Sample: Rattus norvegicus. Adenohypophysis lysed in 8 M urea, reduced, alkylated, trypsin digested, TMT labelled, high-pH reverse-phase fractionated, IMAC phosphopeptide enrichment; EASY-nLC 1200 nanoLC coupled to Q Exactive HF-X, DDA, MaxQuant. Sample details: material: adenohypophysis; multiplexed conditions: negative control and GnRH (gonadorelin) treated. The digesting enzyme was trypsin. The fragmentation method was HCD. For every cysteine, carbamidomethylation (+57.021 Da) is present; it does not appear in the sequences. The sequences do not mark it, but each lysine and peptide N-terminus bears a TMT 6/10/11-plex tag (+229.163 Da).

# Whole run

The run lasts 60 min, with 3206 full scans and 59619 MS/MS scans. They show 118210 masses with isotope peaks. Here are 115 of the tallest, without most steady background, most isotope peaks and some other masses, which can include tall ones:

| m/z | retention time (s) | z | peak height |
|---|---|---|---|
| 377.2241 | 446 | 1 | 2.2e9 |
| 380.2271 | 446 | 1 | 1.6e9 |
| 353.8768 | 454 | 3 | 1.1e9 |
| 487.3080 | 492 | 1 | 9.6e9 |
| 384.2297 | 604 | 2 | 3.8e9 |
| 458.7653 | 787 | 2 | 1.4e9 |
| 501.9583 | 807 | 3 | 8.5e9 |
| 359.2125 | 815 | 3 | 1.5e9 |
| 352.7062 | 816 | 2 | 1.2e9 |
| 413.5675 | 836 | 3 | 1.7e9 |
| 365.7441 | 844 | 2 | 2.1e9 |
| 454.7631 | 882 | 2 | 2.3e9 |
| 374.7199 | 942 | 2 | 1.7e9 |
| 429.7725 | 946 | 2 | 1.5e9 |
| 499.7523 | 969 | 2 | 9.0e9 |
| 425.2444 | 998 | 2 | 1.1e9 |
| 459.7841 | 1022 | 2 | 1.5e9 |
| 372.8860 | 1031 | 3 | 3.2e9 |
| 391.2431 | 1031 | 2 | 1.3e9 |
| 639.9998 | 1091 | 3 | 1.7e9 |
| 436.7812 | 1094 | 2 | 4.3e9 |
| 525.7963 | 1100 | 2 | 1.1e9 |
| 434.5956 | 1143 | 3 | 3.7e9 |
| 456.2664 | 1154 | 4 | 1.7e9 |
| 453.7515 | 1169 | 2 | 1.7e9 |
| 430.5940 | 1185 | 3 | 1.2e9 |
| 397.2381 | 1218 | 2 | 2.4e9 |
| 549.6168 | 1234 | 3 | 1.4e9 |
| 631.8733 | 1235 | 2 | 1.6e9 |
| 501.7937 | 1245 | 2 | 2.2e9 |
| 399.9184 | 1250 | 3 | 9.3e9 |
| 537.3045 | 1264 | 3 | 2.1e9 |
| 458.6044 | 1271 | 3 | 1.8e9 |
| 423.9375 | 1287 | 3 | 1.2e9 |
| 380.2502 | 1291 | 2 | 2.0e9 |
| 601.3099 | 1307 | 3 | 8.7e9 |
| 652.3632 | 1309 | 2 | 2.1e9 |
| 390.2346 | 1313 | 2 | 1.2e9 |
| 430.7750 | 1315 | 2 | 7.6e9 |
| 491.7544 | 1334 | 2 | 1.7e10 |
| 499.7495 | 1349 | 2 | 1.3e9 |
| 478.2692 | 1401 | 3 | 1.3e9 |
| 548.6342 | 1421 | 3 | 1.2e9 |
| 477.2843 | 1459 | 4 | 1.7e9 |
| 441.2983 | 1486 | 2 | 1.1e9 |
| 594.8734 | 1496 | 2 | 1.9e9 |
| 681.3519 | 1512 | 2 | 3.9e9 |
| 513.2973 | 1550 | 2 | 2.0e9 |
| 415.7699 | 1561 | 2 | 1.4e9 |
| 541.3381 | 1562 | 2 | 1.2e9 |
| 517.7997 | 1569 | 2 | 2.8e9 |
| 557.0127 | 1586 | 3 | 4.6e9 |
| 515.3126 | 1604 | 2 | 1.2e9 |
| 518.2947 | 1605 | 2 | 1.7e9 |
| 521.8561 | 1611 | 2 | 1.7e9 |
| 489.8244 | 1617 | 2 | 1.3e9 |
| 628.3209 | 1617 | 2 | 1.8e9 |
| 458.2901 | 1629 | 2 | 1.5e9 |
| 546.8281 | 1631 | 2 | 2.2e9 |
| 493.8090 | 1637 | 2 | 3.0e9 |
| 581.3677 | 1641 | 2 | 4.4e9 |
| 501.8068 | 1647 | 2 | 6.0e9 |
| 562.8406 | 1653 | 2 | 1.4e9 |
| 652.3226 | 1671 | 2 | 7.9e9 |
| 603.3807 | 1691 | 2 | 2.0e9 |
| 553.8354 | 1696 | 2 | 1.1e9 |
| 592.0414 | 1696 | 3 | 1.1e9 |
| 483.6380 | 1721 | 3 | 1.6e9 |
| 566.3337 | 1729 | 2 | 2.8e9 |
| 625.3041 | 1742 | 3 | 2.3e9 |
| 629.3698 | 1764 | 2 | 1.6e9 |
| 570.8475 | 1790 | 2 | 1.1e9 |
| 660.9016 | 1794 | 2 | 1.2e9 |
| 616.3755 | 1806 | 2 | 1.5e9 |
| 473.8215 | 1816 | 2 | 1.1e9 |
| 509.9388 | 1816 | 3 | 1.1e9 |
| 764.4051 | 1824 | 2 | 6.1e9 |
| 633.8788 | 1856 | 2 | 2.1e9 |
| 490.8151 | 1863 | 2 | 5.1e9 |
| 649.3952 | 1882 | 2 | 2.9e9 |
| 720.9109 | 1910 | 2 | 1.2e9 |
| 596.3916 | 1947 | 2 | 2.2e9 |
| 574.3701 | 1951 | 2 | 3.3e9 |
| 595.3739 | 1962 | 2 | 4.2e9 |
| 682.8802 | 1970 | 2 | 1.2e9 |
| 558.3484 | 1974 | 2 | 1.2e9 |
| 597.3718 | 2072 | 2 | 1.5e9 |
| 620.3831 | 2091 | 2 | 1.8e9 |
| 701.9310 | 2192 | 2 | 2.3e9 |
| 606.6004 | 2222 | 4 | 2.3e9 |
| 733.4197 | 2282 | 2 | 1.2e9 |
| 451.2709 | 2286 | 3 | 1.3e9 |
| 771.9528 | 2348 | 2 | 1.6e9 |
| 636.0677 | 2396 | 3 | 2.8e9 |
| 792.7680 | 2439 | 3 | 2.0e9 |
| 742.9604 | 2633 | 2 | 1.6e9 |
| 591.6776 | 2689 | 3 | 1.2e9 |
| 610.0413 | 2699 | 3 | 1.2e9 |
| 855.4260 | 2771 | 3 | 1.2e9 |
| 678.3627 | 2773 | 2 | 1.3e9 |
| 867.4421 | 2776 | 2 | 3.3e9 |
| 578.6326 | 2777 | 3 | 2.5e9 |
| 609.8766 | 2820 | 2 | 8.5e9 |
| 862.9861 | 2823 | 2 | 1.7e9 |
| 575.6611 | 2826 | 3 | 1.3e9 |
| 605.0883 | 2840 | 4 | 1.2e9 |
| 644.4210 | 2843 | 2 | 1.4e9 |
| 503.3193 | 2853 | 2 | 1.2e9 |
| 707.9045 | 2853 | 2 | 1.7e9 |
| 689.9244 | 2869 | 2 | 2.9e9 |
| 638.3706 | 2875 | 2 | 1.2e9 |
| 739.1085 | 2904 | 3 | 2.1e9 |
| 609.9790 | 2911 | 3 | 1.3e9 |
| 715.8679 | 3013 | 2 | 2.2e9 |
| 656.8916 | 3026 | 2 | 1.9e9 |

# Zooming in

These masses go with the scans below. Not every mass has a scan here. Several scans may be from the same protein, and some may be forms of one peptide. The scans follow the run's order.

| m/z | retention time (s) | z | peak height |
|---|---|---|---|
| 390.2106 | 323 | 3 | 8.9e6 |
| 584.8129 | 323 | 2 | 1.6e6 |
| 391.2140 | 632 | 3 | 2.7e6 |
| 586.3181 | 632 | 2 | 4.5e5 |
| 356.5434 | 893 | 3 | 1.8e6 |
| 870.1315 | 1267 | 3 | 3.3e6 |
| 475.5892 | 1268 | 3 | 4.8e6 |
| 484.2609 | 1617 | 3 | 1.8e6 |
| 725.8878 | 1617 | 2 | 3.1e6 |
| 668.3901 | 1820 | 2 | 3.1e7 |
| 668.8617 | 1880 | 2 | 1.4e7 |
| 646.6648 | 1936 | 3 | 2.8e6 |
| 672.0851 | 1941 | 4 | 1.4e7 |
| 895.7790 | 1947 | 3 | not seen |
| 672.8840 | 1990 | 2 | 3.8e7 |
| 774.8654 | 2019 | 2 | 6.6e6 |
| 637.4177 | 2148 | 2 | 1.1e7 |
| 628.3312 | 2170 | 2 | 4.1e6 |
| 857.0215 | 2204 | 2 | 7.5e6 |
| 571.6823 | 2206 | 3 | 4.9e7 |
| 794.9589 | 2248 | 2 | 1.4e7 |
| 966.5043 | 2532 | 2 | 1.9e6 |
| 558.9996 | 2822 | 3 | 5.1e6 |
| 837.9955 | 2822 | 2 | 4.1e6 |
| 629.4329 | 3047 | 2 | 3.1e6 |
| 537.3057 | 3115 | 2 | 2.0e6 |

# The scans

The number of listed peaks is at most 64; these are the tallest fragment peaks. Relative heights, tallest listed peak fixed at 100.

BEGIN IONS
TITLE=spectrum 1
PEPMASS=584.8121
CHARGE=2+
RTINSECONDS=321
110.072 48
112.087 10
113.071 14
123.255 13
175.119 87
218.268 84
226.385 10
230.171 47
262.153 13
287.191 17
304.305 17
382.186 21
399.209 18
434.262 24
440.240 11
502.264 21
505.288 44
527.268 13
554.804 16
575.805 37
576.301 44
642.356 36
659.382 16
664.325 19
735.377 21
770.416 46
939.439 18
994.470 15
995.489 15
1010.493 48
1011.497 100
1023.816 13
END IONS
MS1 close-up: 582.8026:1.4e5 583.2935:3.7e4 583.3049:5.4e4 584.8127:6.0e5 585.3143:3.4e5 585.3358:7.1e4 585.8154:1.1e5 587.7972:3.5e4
Peak labels: y1 (175.119), y2 (262.153), y3 (399.209), y4 (527.268), y5 (664.325), b1 (287.191), b2 (434.262), b4 (642.356), b5 (770.416), y3-NH3 (382.186), prec-H2O^2+ (575.805), prec-NH3^2+ (576.301), immonium H (110.072), immonium R-NH3 (112.087), cleaved tag (230.171)
Suggested sequence: GFAHQHSR
ID confidence: 99%

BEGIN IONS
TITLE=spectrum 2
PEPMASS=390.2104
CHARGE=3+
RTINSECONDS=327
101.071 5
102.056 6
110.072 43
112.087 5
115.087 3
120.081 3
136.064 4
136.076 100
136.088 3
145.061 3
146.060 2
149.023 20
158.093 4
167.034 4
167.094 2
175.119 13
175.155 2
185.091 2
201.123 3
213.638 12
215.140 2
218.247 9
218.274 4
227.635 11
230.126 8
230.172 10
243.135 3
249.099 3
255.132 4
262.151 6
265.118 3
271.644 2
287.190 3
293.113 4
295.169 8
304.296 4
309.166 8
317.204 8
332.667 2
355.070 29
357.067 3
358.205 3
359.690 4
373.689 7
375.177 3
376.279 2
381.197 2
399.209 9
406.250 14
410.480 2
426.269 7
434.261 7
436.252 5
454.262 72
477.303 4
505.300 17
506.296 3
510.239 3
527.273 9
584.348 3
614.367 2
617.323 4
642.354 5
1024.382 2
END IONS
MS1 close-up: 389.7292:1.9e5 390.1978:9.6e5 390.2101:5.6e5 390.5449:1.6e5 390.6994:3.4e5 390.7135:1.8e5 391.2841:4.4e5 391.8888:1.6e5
Same neutral mass as scan 1, at another charge and at about the same time. Shared peaks include that scan's b1, b2, b4, y1, y2, y3 and y4.
Peak labels: y1 (175.119), y2 (262.151), y3 (399.209), y4 (527.273), y5^2+ (332.667), b1 (287.190), b2 (434.261), b3 (505.300), b4 (642.354), y1-NH3 (158.093), y3-H2O (381.197), y4-NH3 (510.239), y4-H2O^2+ (255.132), a3 (477.303), immonium Q (101.071), immonium H (110.072), immonium R-NH3 (112.087), immonium F (120.081), cleaved tag (230.172)
Suggested sequence: GFAHQHSR
ID confidence: 99%

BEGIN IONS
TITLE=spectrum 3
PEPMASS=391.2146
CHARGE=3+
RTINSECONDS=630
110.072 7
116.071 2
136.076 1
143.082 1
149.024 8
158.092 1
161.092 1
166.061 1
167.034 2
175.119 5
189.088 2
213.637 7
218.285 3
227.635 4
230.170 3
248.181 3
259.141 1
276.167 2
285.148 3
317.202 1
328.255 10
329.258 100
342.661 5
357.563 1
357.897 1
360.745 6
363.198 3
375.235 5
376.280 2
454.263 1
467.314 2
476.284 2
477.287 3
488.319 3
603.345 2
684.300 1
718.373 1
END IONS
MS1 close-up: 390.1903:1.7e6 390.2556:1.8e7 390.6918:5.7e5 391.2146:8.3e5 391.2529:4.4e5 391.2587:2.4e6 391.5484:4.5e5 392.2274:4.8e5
Peak labels: y1 (175.119), y2 (276.167), y3 (375.235), y4 (488.319), y5 (603.345), y6 (718.373), b1 (317.202), b2 (454.263), b2^2+ (227.635), b3^2+ (285.148), b4^2+ (342.661), y1-NH3 (158.092), y2-NH3 (259.141), immonium H (110.072), cleaved tag (230.170)
Suggested sequence: SHDDIVTR
ID confidence: 99%

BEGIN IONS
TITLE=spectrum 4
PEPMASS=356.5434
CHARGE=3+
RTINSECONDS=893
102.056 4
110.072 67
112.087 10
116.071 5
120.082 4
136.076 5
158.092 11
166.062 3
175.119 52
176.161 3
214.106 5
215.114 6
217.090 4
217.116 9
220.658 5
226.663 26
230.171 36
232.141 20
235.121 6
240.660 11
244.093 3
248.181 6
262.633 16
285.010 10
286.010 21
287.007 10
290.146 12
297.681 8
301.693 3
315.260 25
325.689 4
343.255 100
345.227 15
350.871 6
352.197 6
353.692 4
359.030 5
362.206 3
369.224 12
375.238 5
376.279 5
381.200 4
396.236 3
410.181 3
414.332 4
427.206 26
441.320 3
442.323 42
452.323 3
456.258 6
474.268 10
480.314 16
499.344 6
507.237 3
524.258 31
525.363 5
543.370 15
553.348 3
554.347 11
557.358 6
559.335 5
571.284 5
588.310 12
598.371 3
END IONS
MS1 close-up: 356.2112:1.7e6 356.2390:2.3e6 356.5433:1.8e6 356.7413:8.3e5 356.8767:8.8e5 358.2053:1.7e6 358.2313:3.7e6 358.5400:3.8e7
Peak labels: y1 (175.119), y2 (232.141), y3 (345.227), y4 (474.268), y5 (588.310), b1 (343.255), b2 (480.314), b2^2+ (240.660), b3^2+ (297.681), b4^2+ (362.206), y1-NH3 (158.092), y2-NH3 (215.114), y4-H2O (456.258), y5-NH3 (571.284), b4-NH3^2+ (353.692), a1 (315.260), a2 (452.323), prec-NH3^3+ (350.871), internal-NE (244.093), immonium E (102.056), immonium H (110.072), immonium R-NH3 (112.087), cleaved tag (230.171)
Suggested sequence: LHNELGR
ID confidence: 99%

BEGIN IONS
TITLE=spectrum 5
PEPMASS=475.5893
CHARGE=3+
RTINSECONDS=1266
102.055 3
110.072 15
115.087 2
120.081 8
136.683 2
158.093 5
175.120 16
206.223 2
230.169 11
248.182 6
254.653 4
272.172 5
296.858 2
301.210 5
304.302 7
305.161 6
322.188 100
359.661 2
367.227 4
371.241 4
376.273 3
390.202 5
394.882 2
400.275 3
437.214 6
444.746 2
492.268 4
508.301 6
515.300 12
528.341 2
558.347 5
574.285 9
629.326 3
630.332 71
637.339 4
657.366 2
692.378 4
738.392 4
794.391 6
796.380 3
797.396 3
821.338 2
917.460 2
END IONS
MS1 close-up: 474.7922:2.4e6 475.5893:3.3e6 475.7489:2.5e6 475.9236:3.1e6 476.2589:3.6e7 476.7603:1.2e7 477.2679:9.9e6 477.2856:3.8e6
Peak labels: y1 (175.120), y2 (272.172), y3 (371.241), y4 (508.301), y4^2+ (254.653), y5 (637.339), y6 (738.392), b1 (390.202), b3 (574.285), b6 (917.460), y1-NH3 (158.093), immonium E (102.055), immonium H (110.072), cleaved tag (230.169)
Suggested sequence: CPSITEHVPR
ID confidence: 99%

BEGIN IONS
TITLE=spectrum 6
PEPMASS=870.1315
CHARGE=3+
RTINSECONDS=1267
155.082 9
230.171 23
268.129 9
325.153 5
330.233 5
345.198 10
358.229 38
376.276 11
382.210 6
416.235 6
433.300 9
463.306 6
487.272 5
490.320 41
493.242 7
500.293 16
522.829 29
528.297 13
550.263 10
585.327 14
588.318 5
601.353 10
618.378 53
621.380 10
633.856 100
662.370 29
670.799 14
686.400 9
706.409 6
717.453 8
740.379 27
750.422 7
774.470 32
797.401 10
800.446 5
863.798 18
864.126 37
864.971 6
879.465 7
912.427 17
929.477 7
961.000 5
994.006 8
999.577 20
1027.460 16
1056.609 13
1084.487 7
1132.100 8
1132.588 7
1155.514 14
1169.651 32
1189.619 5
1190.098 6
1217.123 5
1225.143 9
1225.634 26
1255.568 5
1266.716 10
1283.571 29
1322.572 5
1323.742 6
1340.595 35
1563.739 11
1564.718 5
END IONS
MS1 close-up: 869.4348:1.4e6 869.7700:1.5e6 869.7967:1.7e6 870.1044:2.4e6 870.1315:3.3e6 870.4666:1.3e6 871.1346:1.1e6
Peak labels: y1 (376.276), y2 (463.306), y4 (621.380), y5 (750.422), y6 (879.465), y12 (1563.739), y13^2+ (961.000), y17^2+ (1132.100), b1 (345.198), b2 (416.235), b3 (487.272), b4 (588.318), b6^2+ (522.829), b9^2+ (686.400), b11^2+ (800.446), b12^2+ (864.971), b13^2+ (929.477), b14^2+ (994.006), prec-H2O^3+ (863.798), prec-NH3^3+ (864.126), cleaved tag (230.171)
Suggested sequence: DAATVKPTENNEEESASK via the M+1 peak
ID confidence: 99%

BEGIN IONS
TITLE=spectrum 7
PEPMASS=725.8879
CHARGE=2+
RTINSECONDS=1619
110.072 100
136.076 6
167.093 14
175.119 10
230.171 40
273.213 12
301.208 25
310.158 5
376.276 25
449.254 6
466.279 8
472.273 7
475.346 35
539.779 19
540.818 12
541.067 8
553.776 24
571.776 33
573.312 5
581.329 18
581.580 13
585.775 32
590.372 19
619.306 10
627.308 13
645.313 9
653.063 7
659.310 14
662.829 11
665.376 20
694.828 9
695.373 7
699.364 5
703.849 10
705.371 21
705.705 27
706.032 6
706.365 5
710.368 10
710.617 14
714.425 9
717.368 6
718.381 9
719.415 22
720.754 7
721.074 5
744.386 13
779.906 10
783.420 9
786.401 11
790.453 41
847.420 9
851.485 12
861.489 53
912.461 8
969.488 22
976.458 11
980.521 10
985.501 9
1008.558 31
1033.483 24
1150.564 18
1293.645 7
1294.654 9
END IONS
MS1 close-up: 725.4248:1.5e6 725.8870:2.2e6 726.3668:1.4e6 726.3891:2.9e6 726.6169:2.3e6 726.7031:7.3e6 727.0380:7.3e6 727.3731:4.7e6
Peak labels: y1 (175.119), y4 (466.279), y7 (665.376), y11 (1150.564), b1 (301.208), b5 (786.401), b8 (985.501), y4-NH3 (449.254), a1 (273.213), prec-NH3^2+ (717.368), cleaved tag (230.171)
Suggested sequence: APSWDAGAPPPR
ID confidence: 90%
Likely interfering peptide: GNAM(+15.99)VEEGHFAAEDVK [z=3] - y1 (376.276), b3 (472.273), y2 (475.346), y3 (590.372), b4 (619.306), b5 (718.381), y4 (719.415), y5 (790.453), b6 (847.420), y6 (861.489), b7 (976.458), y7 (1008.558), b8 (1033.483)

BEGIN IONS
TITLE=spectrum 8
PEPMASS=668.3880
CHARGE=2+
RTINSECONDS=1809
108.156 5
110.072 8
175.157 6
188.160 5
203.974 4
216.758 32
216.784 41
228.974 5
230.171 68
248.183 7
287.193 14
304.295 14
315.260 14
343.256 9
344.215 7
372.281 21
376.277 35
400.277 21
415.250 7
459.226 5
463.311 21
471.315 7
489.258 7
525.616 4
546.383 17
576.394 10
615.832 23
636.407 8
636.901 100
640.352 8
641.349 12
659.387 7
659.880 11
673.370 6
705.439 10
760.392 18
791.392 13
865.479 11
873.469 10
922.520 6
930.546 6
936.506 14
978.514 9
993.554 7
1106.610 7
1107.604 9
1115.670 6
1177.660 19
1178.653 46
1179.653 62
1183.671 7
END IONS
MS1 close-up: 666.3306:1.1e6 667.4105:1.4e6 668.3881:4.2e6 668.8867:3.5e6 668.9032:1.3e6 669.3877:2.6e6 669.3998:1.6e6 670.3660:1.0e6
Peak labels: y1 (376.277), y2 (463.311), y3 (576.394), y4 (705.439), y5 (865.479), y6 (936.506), b1 (287.193), b2 (400.277), b3 (471.315), b5 (760.392), b6 (873.469), y4-H2O^2+ (344.215), a2 (372.281), prec-H2O^2+ (659.387), prec-NH3^2+ (659.880), cleaved tag (230.171)
Suggested sequence: GIACEISK
ID confidence: 99%

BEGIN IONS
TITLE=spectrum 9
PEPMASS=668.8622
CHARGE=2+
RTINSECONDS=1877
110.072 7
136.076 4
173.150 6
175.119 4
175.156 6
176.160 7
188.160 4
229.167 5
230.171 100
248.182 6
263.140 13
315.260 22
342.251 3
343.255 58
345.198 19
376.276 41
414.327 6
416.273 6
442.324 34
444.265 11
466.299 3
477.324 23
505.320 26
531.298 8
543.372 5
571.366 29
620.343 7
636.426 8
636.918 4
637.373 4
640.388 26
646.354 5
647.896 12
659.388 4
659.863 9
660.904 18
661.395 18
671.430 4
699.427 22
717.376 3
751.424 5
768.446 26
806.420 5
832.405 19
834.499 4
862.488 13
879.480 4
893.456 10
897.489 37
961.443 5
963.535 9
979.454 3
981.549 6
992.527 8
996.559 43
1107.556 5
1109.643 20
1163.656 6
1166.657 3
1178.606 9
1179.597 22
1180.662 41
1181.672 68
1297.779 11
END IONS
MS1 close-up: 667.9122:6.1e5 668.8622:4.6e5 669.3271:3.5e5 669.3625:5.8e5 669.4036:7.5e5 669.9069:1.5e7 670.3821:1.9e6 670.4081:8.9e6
Peak labels: y1 (376.276), y2 (505.320), y3 (620.343), y4 (806.420), y5 (893.456), y6 (992.527), b1 (345.198), b2 (444.265), b3 (531.298), b4 (717.376), b5 (832.405), b6 (961.443), a2 (416.273), prec-H2O^2+ (659.863), cleaved tag (230.171)
Suggested sequence: DVSWDEK
ID confidence: 99%

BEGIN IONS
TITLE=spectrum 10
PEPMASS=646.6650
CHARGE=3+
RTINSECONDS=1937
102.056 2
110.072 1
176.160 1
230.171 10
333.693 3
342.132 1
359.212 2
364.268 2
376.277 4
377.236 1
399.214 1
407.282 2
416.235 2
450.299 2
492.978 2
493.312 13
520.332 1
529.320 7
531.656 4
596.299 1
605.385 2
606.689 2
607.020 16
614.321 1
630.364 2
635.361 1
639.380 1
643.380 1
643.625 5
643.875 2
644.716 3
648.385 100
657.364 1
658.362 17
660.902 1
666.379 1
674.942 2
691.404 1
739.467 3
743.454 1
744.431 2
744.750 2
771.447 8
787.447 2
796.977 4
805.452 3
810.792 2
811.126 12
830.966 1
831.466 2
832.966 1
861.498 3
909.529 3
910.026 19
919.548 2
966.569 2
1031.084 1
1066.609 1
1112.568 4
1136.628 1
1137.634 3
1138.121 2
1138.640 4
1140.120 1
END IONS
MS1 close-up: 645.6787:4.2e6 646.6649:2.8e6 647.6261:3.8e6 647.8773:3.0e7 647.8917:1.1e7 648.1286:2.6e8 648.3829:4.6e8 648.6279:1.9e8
Peak labels: y1 (376.277), y3 (520.332), y4 (635.361), b3 (529.320), b4 (666.379), b4^2+ (333.693), b5^2+ (399.214), immonium E (102.056), immonium H (110.072), cleaved tag (230.171)
Suggested sequence: AVEHMFETEDGSK
ID confidence: 90%

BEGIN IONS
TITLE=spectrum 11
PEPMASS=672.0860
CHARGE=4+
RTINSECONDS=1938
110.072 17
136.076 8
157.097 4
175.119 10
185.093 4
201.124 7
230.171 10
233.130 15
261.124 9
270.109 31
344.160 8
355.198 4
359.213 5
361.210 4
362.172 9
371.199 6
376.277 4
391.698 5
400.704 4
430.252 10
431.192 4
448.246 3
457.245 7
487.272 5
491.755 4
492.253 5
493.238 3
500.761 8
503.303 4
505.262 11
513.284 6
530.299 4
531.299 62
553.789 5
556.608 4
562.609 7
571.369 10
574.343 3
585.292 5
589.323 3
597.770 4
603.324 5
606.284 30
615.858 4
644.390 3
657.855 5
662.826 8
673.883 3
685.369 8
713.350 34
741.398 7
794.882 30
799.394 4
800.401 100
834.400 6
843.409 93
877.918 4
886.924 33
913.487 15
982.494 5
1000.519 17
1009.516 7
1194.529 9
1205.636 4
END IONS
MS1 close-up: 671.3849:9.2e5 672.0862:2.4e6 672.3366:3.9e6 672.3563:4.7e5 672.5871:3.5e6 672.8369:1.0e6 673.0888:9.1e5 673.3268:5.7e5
Peak labels: y1 (175.119), y4 (585.292), y5 (741.398), y5^2+ (371.199), y7^2+ (493.238), y9^2+ (606.284), y10^2+ (662.826), y11^2+ (713.350), y12^2+ (794.882), y13^2+ (843.409), y13^3+ (562.609), y14^2+ (886.924), b1 (359.213), b2 (430.252), b3 (531.299), b5 (685.369), b6 (800.401), b7 (913.487), b8 (1000.519), y9-NH3 (1194.529), y9-NH3^2+ (597.770), y13-H2O^2+ (834.400), y14-H2O^2+ (877.918), b3-H2O (513.284), a3 (503.303), internal-SP-CO (157.097), internal-SP (185.093), internal-IS (201.124), internal-PY-CO (233.130), internal-PY (261.124), internal-PGD (270.109), internal-PYT-H2O (344.160), internal-PYT (362.172), immonium H (110.072), immonium Y (136.076), cleaved tag (230.171)
Suggested sequence: EATPGDISPYTIPEEDRHCIR
ID confidence: 99%

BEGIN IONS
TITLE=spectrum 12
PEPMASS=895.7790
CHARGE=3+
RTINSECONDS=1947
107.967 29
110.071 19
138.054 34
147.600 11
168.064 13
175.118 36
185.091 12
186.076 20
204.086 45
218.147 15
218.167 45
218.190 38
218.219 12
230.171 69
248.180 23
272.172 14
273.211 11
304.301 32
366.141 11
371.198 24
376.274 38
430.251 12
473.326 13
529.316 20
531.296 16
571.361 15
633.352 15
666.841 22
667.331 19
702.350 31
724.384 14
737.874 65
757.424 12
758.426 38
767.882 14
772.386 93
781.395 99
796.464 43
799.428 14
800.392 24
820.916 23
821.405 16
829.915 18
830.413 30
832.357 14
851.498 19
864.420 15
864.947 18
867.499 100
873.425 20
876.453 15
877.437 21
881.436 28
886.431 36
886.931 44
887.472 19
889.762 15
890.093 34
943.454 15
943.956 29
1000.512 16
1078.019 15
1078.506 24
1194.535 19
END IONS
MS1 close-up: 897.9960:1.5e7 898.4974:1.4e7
Same neutral mass as scan 11, at another charge and at about the same time. The peaks in common include scan 11's b2, b3, b6, b8, y1, y5^2+ and y14^2+.
Peak labels: y1 (175.118), y5^2+ (371.198), y14^2+ (886.931), y15^2+ (943.454), y18^2+ (1078.019), b2 (430.251), b3 (531.296), b6 (800.392), b8 (1000.512), y9-NH3 (1194.535), prec-H2O^3+ (889.762), prec-NH3^3+ (890.093), immonium H (110.071), cleaved tag (230.171), y15^2+ 13C (943.956)
Suggested sequence: EATPGDISPYTIPEEDRHCIR
ID confidence: 90%

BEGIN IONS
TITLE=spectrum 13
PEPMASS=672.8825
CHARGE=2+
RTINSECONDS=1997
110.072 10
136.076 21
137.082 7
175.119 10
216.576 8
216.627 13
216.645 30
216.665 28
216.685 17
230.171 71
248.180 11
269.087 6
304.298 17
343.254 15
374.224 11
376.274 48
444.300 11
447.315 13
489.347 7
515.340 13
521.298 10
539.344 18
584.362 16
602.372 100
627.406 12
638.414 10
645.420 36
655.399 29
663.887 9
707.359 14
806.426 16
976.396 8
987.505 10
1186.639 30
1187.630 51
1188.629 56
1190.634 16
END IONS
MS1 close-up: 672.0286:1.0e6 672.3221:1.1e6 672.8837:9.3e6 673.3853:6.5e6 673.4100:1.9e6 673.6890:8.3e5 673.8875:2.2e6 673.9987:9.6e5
Peak labels: y1 (376.274), y2 (539.344), y3 (638.414), b2 (374.224), b3 (521.298), b5 (707.359), b6 (806.426), prec-H2O^2+ (663.887), immonium Y (136.076), cleaved tag (230.171)
Suggested sequence: GSFGEVYK
ID confidence: 80%

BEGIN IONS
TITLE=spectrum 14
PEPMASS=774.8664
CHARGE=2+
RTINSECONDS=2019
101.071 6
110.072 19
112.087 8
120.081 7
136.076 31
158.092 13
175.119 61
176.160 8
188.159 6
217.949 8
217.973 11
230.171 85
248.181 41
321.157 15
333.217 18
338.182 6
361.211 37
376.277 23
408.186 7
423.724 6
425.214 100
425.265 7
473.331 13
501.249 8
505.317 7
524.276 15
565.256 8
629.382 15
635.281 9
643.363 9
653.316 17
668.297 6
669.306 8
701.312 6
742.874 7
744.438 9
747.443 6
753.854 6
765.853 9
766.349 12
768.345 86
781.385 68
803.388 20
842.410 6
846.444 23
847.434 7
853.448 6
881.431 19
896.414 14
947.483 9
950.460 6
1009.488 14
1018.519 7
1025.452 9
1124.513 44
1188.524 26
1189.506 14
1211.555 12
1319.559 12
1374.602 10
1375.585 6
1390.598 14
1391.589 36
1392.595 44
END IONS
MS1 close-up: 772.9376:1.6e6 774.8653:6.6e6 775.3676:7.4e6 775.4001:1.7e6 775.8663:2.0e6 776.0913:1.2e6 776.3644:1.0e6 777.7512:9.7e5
Peak labels: y1 (175.119), y2 (338.182), y3 (425.214), y5 (668.297), y6 (781.385), y7 (896.414), y8 (1025.452), y9 (1188.524), b1 (361.211), b2 (524.276), b3 (653.316), b4 (768.345), b5 (881.431), b6 (1009.488), b7 (1124.513), b8 (1211.555), b9 (1374.602), y1-NH3 (158.092), y2-NH3 (321.157), y3-NH3 (408.186), a1 (333.217), prec-H2O^2+ (765.853), prec-NH3^2+ (766.349), immonium Q (101.071), immonium R-NH3 (112.087), immonium Y (136.076), cleaved tag (230.171)
Suggested sequence: MYEDLQDSYR
ID confidence: 99%

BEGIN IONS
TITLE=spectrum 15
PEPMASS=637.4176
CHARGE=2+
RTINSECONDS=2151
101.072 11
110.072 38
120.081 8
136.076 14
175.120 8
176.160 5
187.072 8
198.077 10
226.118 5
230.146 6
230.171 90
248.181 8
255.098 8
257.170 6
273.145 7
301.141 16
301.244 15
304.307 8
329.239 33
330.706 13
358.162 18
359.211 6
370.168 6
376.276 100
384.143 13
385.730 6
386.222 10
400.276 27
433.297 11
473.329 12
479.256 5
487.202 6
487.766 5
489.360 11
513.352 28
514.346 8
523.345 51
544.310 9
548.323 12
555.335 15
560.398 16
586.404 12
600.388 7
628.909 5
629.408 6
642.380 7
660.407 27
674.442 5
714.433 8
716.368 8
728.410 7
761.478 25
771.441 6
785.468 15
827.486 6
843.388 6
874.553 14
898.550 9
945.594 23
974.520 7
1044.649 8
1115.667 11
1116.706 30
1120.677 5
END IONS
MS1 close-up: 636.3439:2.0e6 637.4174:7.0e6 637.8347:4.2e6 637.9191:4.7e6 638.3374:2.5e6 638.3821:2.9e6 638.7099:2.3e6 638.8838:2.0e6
Peak labels: y1 (376.276), y2 (489.360), y3 (560.398), y4 (674.442), y5 (761.478), y6 (874.553), y7 (945.594), b1 (329.239), b2 (400.276), b3 (513.352), b4 (600.388), b5 (714.433), b6 (785.468), b7 (898.550), a1 (301.244), prec-NH3^2+ (628.909), cleaved tag (230.171), prec-NH3^2+ 13C (629.408)
Suggested sequence: VAISNAIK
ID confidence: 99%

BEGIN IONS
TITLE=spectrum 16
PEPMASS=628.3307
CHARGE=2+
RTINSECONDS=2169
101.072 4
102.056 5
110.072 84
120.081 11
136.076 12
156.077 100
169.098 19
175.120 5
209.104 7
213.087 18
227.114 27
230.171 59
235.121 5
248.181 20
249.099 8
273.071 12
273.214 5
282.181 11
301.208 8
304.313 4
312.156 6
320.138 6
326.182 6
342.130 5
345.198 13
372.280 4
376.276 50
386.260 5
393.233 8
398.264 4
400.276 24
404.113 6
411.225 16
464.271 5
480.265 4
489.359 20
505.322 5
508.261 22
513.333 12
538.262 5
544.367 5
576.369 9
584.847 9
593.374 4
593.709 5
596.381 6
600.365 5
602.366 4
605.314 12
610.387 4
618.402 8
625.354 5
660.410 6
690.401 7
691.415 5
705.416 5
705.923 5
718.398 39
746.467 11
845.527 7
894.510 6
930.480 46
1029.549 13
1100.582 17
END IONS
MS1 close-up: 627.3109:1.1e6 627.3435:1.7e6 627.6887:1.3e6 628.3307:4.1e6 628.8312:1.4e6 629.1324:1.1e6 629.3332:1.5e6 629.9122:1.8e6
Peak labels: y1 (156.077), y2 (227.114), y3 (326.182), y5 (538.262), b1 (345.198), b2 (508.261), b3 (605.314), b4 (718.398), b6 (930.480), b7 (1029.549), b8 (1100.582), y2-H2O (209.104), a2 (480.265), a4 (690.401), internal-PD (213.087), internal-PDV (312.156), immonium H (110.072), immonium Y (136.076), cleaved tag (230.171)
Suggested sequence: DYPLPDVAH
ID confidence: 99%

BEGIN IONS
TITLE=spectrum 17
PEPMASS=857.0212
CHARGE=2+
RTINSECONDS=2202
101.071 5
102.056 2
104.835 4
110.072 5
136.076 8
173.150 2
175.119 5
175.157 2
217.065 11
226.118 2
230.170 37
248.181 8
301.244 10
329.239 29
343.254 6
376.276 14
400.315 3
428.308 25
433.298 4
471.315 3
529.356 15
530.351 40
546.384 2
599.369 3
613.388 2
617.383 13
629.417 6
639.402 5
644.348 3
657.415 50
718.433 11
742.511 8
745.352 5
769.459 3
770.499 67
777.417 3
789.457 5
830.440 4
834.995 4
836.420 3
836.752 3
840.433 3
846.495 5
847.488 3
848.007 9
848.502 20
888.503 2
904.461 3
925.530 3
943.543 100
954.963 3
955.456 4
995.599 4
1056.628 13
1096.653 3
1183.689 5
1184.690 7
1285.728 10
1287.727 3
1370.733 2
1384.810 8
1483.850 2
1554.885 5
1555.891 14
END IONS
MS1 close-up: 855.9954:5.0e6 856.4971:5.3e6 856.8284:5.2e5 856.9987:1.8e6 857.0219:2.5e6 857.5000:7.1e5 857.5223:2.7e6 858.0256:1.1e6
Peak labels: y1 (376.276), y2 (433.298), y3 (530.351), y4 (617.383), y5 (718.433), y7 (846.495), y8 (943.543), y9 (1056.628), y10 (1184.690), y11 (1285.728), y12 (1384.810), b1 (329.239), b2 (428.308), b3 (529.356), b4 (657.415), b5 (770.499), b9 (1096.653), b10 (1183.689), y4-H2O (599.369), y8-H2O (925.530), b4-H2O (639.402), a1 (301.244), a2 (400.315), a4 (629.417), prec-NH3^2+ (848.502), internal-PGA (226.118), immonium Q (101.071), cleaved tag (230.170)
Suggested sequence: VVTQLPGATSPGK
ID confidence: 99%

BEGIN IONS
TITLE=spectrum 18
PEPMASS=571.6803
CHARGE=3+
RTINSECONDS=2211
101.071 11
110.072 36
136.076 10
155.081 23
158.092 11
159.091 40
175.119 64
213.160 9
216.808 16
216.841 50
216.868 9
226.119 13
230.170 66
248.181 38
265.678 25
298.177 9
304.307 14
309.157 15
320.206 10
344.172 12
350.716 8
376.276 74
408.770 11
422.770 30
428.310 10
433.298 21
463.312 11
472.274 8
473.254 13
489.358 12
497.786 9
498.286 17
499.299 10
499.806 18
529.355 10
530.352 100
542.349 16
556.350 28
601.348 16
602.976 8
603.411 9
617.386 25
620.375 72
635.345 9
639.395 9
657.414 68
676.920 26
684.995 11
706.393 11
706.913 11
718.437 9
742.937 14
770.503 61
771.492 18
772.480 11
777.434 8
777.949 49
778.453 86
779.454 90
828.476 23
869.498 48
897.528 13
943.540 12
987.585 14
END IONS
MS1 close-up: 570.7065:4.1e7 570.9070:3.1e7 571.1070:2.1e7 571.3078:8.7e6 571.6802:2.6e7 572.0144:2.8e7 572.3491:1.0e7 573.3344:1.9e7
The same neutral mass as scan 17, at another charge and at about the same time. Shared peaks include scan 17's b4, b5, y1, y2, y3, y4, y5 and y8.
Peak labels: y1 (376.276), y2 (433.298), y3 (530.352), y3^2+ (265.678), y4 (617.386), y5 (718.437), y8 (943.540), y8^2+ (472.274), b2 (428.310), b3 (529.355), b4 (657.414), b5 (770.503), y5-H2O^2+ (350.716), y7-H2O (828.476), b4-H2O (639.395), internal-PGA (226.119), immonium Q (101.071), cleaved tag (230.170)
Suggested sequence: VVTQLPGATSPGK
ID confidence: 90%

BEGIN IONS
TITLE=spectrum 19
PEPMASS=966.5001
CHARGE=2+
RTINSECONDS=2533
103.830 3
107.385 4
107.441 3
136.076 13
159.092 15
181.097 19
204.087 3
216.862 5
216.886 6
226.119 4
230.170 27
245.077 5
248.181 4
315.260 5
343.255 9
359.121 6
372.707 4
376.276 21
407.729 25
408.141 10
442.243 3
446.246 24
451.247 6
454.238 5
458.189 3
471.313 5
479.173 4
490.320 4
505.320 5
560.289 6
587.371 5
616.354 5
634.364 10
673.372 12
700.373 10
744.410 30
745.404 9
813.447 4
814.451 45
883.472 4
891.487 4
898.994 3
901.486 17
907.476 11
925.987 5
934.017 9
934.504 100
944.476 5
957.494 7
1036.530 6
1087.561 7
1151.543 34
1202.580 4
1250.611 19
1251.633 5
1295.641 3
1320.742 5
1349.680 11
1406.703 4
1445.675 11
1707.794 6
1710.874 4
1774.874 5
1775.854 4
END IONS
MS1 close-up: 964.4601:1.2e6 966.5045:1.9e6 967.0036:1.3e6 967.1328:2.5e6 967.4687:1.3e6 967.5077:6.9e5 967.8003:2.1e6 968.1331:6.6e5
Peak labels: y1 (376.276), y2 (490.320), b1 (343.255), b2 (471.313), b9 (1295.641), a1 (315.260), prec-CH4SO^2+ (934.504), prec-H2O^2+ (957.494), cleaved tag (230.170)
Suggested sequence: IQFNESFAEM(+15.99)NK
ID confidence: 90%

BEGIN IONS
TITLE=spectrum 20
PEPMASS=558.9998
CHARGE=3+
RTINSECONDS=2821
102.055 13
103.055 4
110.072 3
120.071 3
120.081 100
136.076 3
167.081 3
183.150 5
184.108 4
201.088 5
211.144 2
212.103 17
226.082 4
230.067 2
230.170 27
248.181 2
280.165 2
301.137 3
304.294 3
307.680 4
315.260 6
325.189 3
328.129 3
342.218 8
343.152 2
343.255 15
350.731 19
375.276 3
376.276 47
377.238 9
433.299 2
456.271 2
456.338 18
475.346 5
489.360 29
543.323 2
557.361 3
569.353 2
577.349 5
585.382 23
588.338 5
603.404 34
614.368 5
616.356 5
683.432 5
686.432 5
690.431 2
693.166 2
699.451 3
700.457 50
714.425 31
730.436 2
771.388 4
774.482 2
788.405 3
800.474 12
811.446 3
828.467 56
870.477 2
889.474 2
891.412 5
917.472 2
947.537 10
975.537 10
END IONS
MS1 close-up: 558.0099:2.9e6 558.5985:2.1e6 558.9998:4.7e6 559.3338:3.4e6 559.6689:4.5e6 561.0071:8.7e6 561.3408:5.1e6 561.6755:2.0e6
Peak labels: y1 (376.276), y2 (489.360), y3 (603.404), y4 (700.457), y4^2+ (350.731), b1 (343.255), b2 (456.338), b3 (585.382), b4 (714.425), b5 (828.467), b6 (975.537), y4-NH3 (683.432), y4-NH3^2+ (342.218), b5-NH3 (811.446), a1 (315.260), a4 (686.432), a5 (800.474), a6 (947.537), internal-PN-CO (184.108), internal-PN (212.103), internal-PNL (325.189), immonium E (102.055), immonium F (120.081), cleaved tag (230.170)
Suggested sequence: IIEENFPNLK
ID confidence: 50%
Other possibilities: IIEENFPNIK - 50%

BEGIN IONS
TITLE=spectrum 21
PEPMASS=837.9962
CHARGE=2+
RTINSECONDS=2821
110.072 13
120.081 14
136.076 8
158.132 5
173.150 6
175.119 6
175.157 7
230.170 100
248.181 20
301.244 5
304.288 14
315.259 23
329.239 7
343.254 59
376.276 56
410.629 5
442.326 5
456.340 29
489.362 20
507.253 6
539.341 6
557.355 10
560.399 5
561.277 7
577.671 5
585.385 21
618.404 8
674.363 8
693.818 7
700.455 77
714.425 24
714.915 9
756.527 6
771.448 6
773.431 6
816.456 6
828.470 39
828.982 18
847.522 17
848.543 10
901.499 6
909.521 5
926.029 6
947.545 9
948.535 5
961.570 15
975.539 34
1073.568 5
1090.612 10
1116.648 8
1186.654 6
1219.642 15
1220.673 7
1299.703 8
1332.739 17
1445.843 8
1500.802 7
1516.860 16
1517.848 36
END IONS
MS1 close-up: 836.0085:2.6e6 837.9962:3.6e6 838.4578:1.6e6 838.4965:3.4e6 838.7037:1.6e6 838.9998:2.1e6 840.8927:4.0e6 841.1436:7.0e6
Peak labels: y1 (376.276), y2 (489.362), y4 (700.455), y5 (847.522), y6 (961.570), y7 (1090.612), y8 (1219.642), y9 (1332.739), b1 (343.254), b2 (456.340), b3 (585.385), b4 (714.425), b5 (828.470), b6 (975.539), b9 (1299.703), a1 (315.259), a6 (947.545), prec-H2O^2+ (828.982), immonium F (120.081), cleaved tag (230.170)
Suggested sequence: IIEENFPNLK
ID confidence: 50%
Other possibilities: IIEENFPNIK - 50%

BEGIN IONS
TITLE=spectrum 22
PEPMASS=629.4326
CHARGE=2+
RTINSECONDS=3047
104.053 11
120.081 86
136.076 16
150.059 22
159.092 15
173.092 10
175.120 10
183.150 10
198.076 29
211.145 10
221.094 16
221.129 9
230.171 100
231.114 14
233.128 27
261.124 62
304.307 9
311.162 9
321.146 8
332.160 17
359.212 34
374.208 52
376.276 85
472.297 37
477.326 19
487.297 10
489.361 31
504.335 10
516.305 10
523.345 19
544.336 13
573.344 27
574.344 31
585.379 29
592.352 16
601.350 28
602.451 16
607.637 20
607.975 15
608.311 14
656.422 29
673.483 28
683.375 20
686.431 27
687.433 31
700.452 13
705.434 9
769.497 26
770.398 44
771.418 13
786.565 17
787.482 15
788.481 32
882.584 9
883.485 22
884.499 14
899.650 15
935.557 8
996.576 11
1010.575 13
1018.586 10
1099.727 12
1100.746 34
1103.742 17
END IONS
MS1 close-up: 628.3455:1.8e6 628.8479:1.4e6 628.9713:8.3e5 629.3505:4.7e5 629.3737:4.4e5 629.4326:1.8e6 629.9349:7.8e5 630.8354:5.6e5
Peak labels: y1 (376.276), y2 (489.361), y3 (602.451), y4 (673.483), y5 (786.565), y6 (899.650), b1 (359.212), b2 (472.297), b3 (585.379), b4 (656.422), b5 (769.497), b6 (882.584), cleaved tag (230.171)
Suggested sequence: ELLALLK
ID confidence: 50%
Other possibilities: EILALLK - 50%

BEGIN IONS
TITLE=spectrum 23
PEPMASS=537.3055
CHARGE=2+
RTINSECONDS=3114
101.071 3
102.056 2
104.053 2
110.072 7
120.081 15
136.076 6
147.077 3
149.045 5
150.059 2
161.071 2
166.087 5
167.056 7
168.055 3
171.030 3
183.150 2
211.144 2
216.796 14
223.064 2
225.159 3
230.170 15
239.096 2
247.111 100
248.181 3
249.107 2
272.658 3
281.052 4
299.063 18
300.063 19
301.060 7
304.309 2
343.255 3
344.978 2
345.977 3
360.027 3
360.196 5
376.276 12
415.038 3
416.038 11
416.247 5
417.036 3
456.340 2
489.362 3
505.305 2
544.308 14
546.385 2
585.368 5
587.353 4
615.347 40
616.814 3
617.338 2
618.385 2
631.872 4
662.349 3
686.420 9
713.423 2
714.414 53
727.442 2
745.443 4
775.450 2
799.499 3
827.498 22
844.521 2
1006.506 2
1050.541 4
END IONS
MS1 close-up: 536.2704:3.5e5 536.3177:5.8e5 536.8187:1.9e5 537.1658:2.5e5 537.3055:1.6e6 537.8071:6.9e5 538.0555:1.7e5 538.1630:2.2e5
Peak labels: no assignments
Suggested sequence: unidentified

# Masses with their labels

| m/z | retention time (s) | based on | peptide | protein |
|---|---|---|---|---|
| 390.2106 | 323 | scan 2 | GFAHQHSR | Stk25 |
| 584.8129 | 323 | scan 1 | GFAHQHSR | Stk25 |
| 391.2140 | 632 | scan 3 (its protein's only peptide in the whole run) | SHDDIVTR | Kat5 (rests on one peptide) |
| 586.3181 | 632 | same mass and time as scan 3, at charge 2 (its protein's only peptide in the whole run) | SHDDIVTR | Kat5 (rests on one peptide) |
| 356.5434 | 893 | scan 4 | LHNELGR | Lss |
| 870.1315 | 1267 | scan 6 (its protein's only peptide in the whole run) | DAATVKPTENNEEESASK via the M+1 peak | Eif5b (rests on one peptide) |
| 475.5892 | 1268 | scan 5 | CPSITEHVPR | Lss |
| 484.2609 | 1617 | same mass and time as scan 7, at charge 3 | APSWDAGAPPPR | Gprin1 |
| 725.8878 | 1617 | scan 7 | APSWDAGAPPPR | Gprin1 |
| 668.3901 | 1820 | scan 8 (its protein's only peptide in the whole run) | GIACEISK | C9 (rests on one peptide) |
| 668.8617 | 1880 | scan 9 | DVSWDEK | Gprin1 |
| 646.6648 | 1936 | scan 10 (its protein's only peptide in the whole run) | AVEHMFETEDGSK | Spin1 (rests on one peptide) |
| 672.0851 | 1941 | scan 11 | EATPGDISPYTIPEEDRHCIR | Ipo7 |
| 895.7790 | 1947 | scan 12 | EATPGDISPYTIPEEDRHCIR | Ipo7 |
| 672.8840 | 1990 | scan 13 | GSFGEVYK (uncertain) | Stk25, if the peptide is right |
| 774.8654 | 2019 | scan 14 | MYEDLQDSYR | Sp100 |
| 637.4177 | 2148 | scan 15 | VAISNAIK | Sp100 |
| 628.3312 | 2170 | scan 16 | DYPLPDVAH | Cox4i1 |
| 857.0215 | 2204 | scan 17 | VVTQLPGATSPGK | Gprin1 |
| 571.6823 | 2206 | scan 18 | VVTQLPGATSPGK | Gprin1 |
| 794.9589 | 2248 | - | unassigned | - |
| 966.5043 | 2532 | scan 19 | IQFNESFAEM(+15.99)NK | Cox4i1 |
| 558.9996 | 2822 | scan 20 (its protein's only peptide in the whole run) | IIEENFPNLK (I or L uncertain) | LINE-1 retrotransposable element ORF1 protein (Q6TXE2) (rests on one peptide) |
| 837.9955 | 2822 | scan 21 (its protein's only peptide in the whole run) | IIEENFPNLK (I or L uncertain) | LINE-1 retrotransposable element ORF1 protein (Q6TXE2) (rests on one peptide) |
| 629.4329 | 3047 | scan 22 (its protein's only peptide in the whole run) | ELLALLK (I or L uncertain) | Bap1 (rests on one peptide) |
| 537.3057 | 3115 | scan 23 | unassigned | - |

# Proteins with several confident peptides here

- Scans 4 and 5: 2 peptides of Lanosterol synthase (Lss, P48450). These scans cover residues 27-33 and 472-481 of its 733 residues.
- Scans 7, 9, 17 and 18: 3 peptides of G protein-regulated inducer of neurite outgrowth 1 (Gprin1, A0A8I6AJM0). These scans cover residues 549-561, 696-707 and 818-824 of its 914 residues.
- Scans 14 and 15: 2 peptides of SP100 nuclear antigen (Sp100, A0A8I6GKN6). These scans cover residues 34-41 and 60-69 of its 763 residues.
- Scans 16 and 19: 2 peptides of Cytochrome c oxidase subunit 4 isoform 1, mitochondrial (Cox4i1, P10888). These scans cover residues 43-51 and 84-95 of its 169 residues.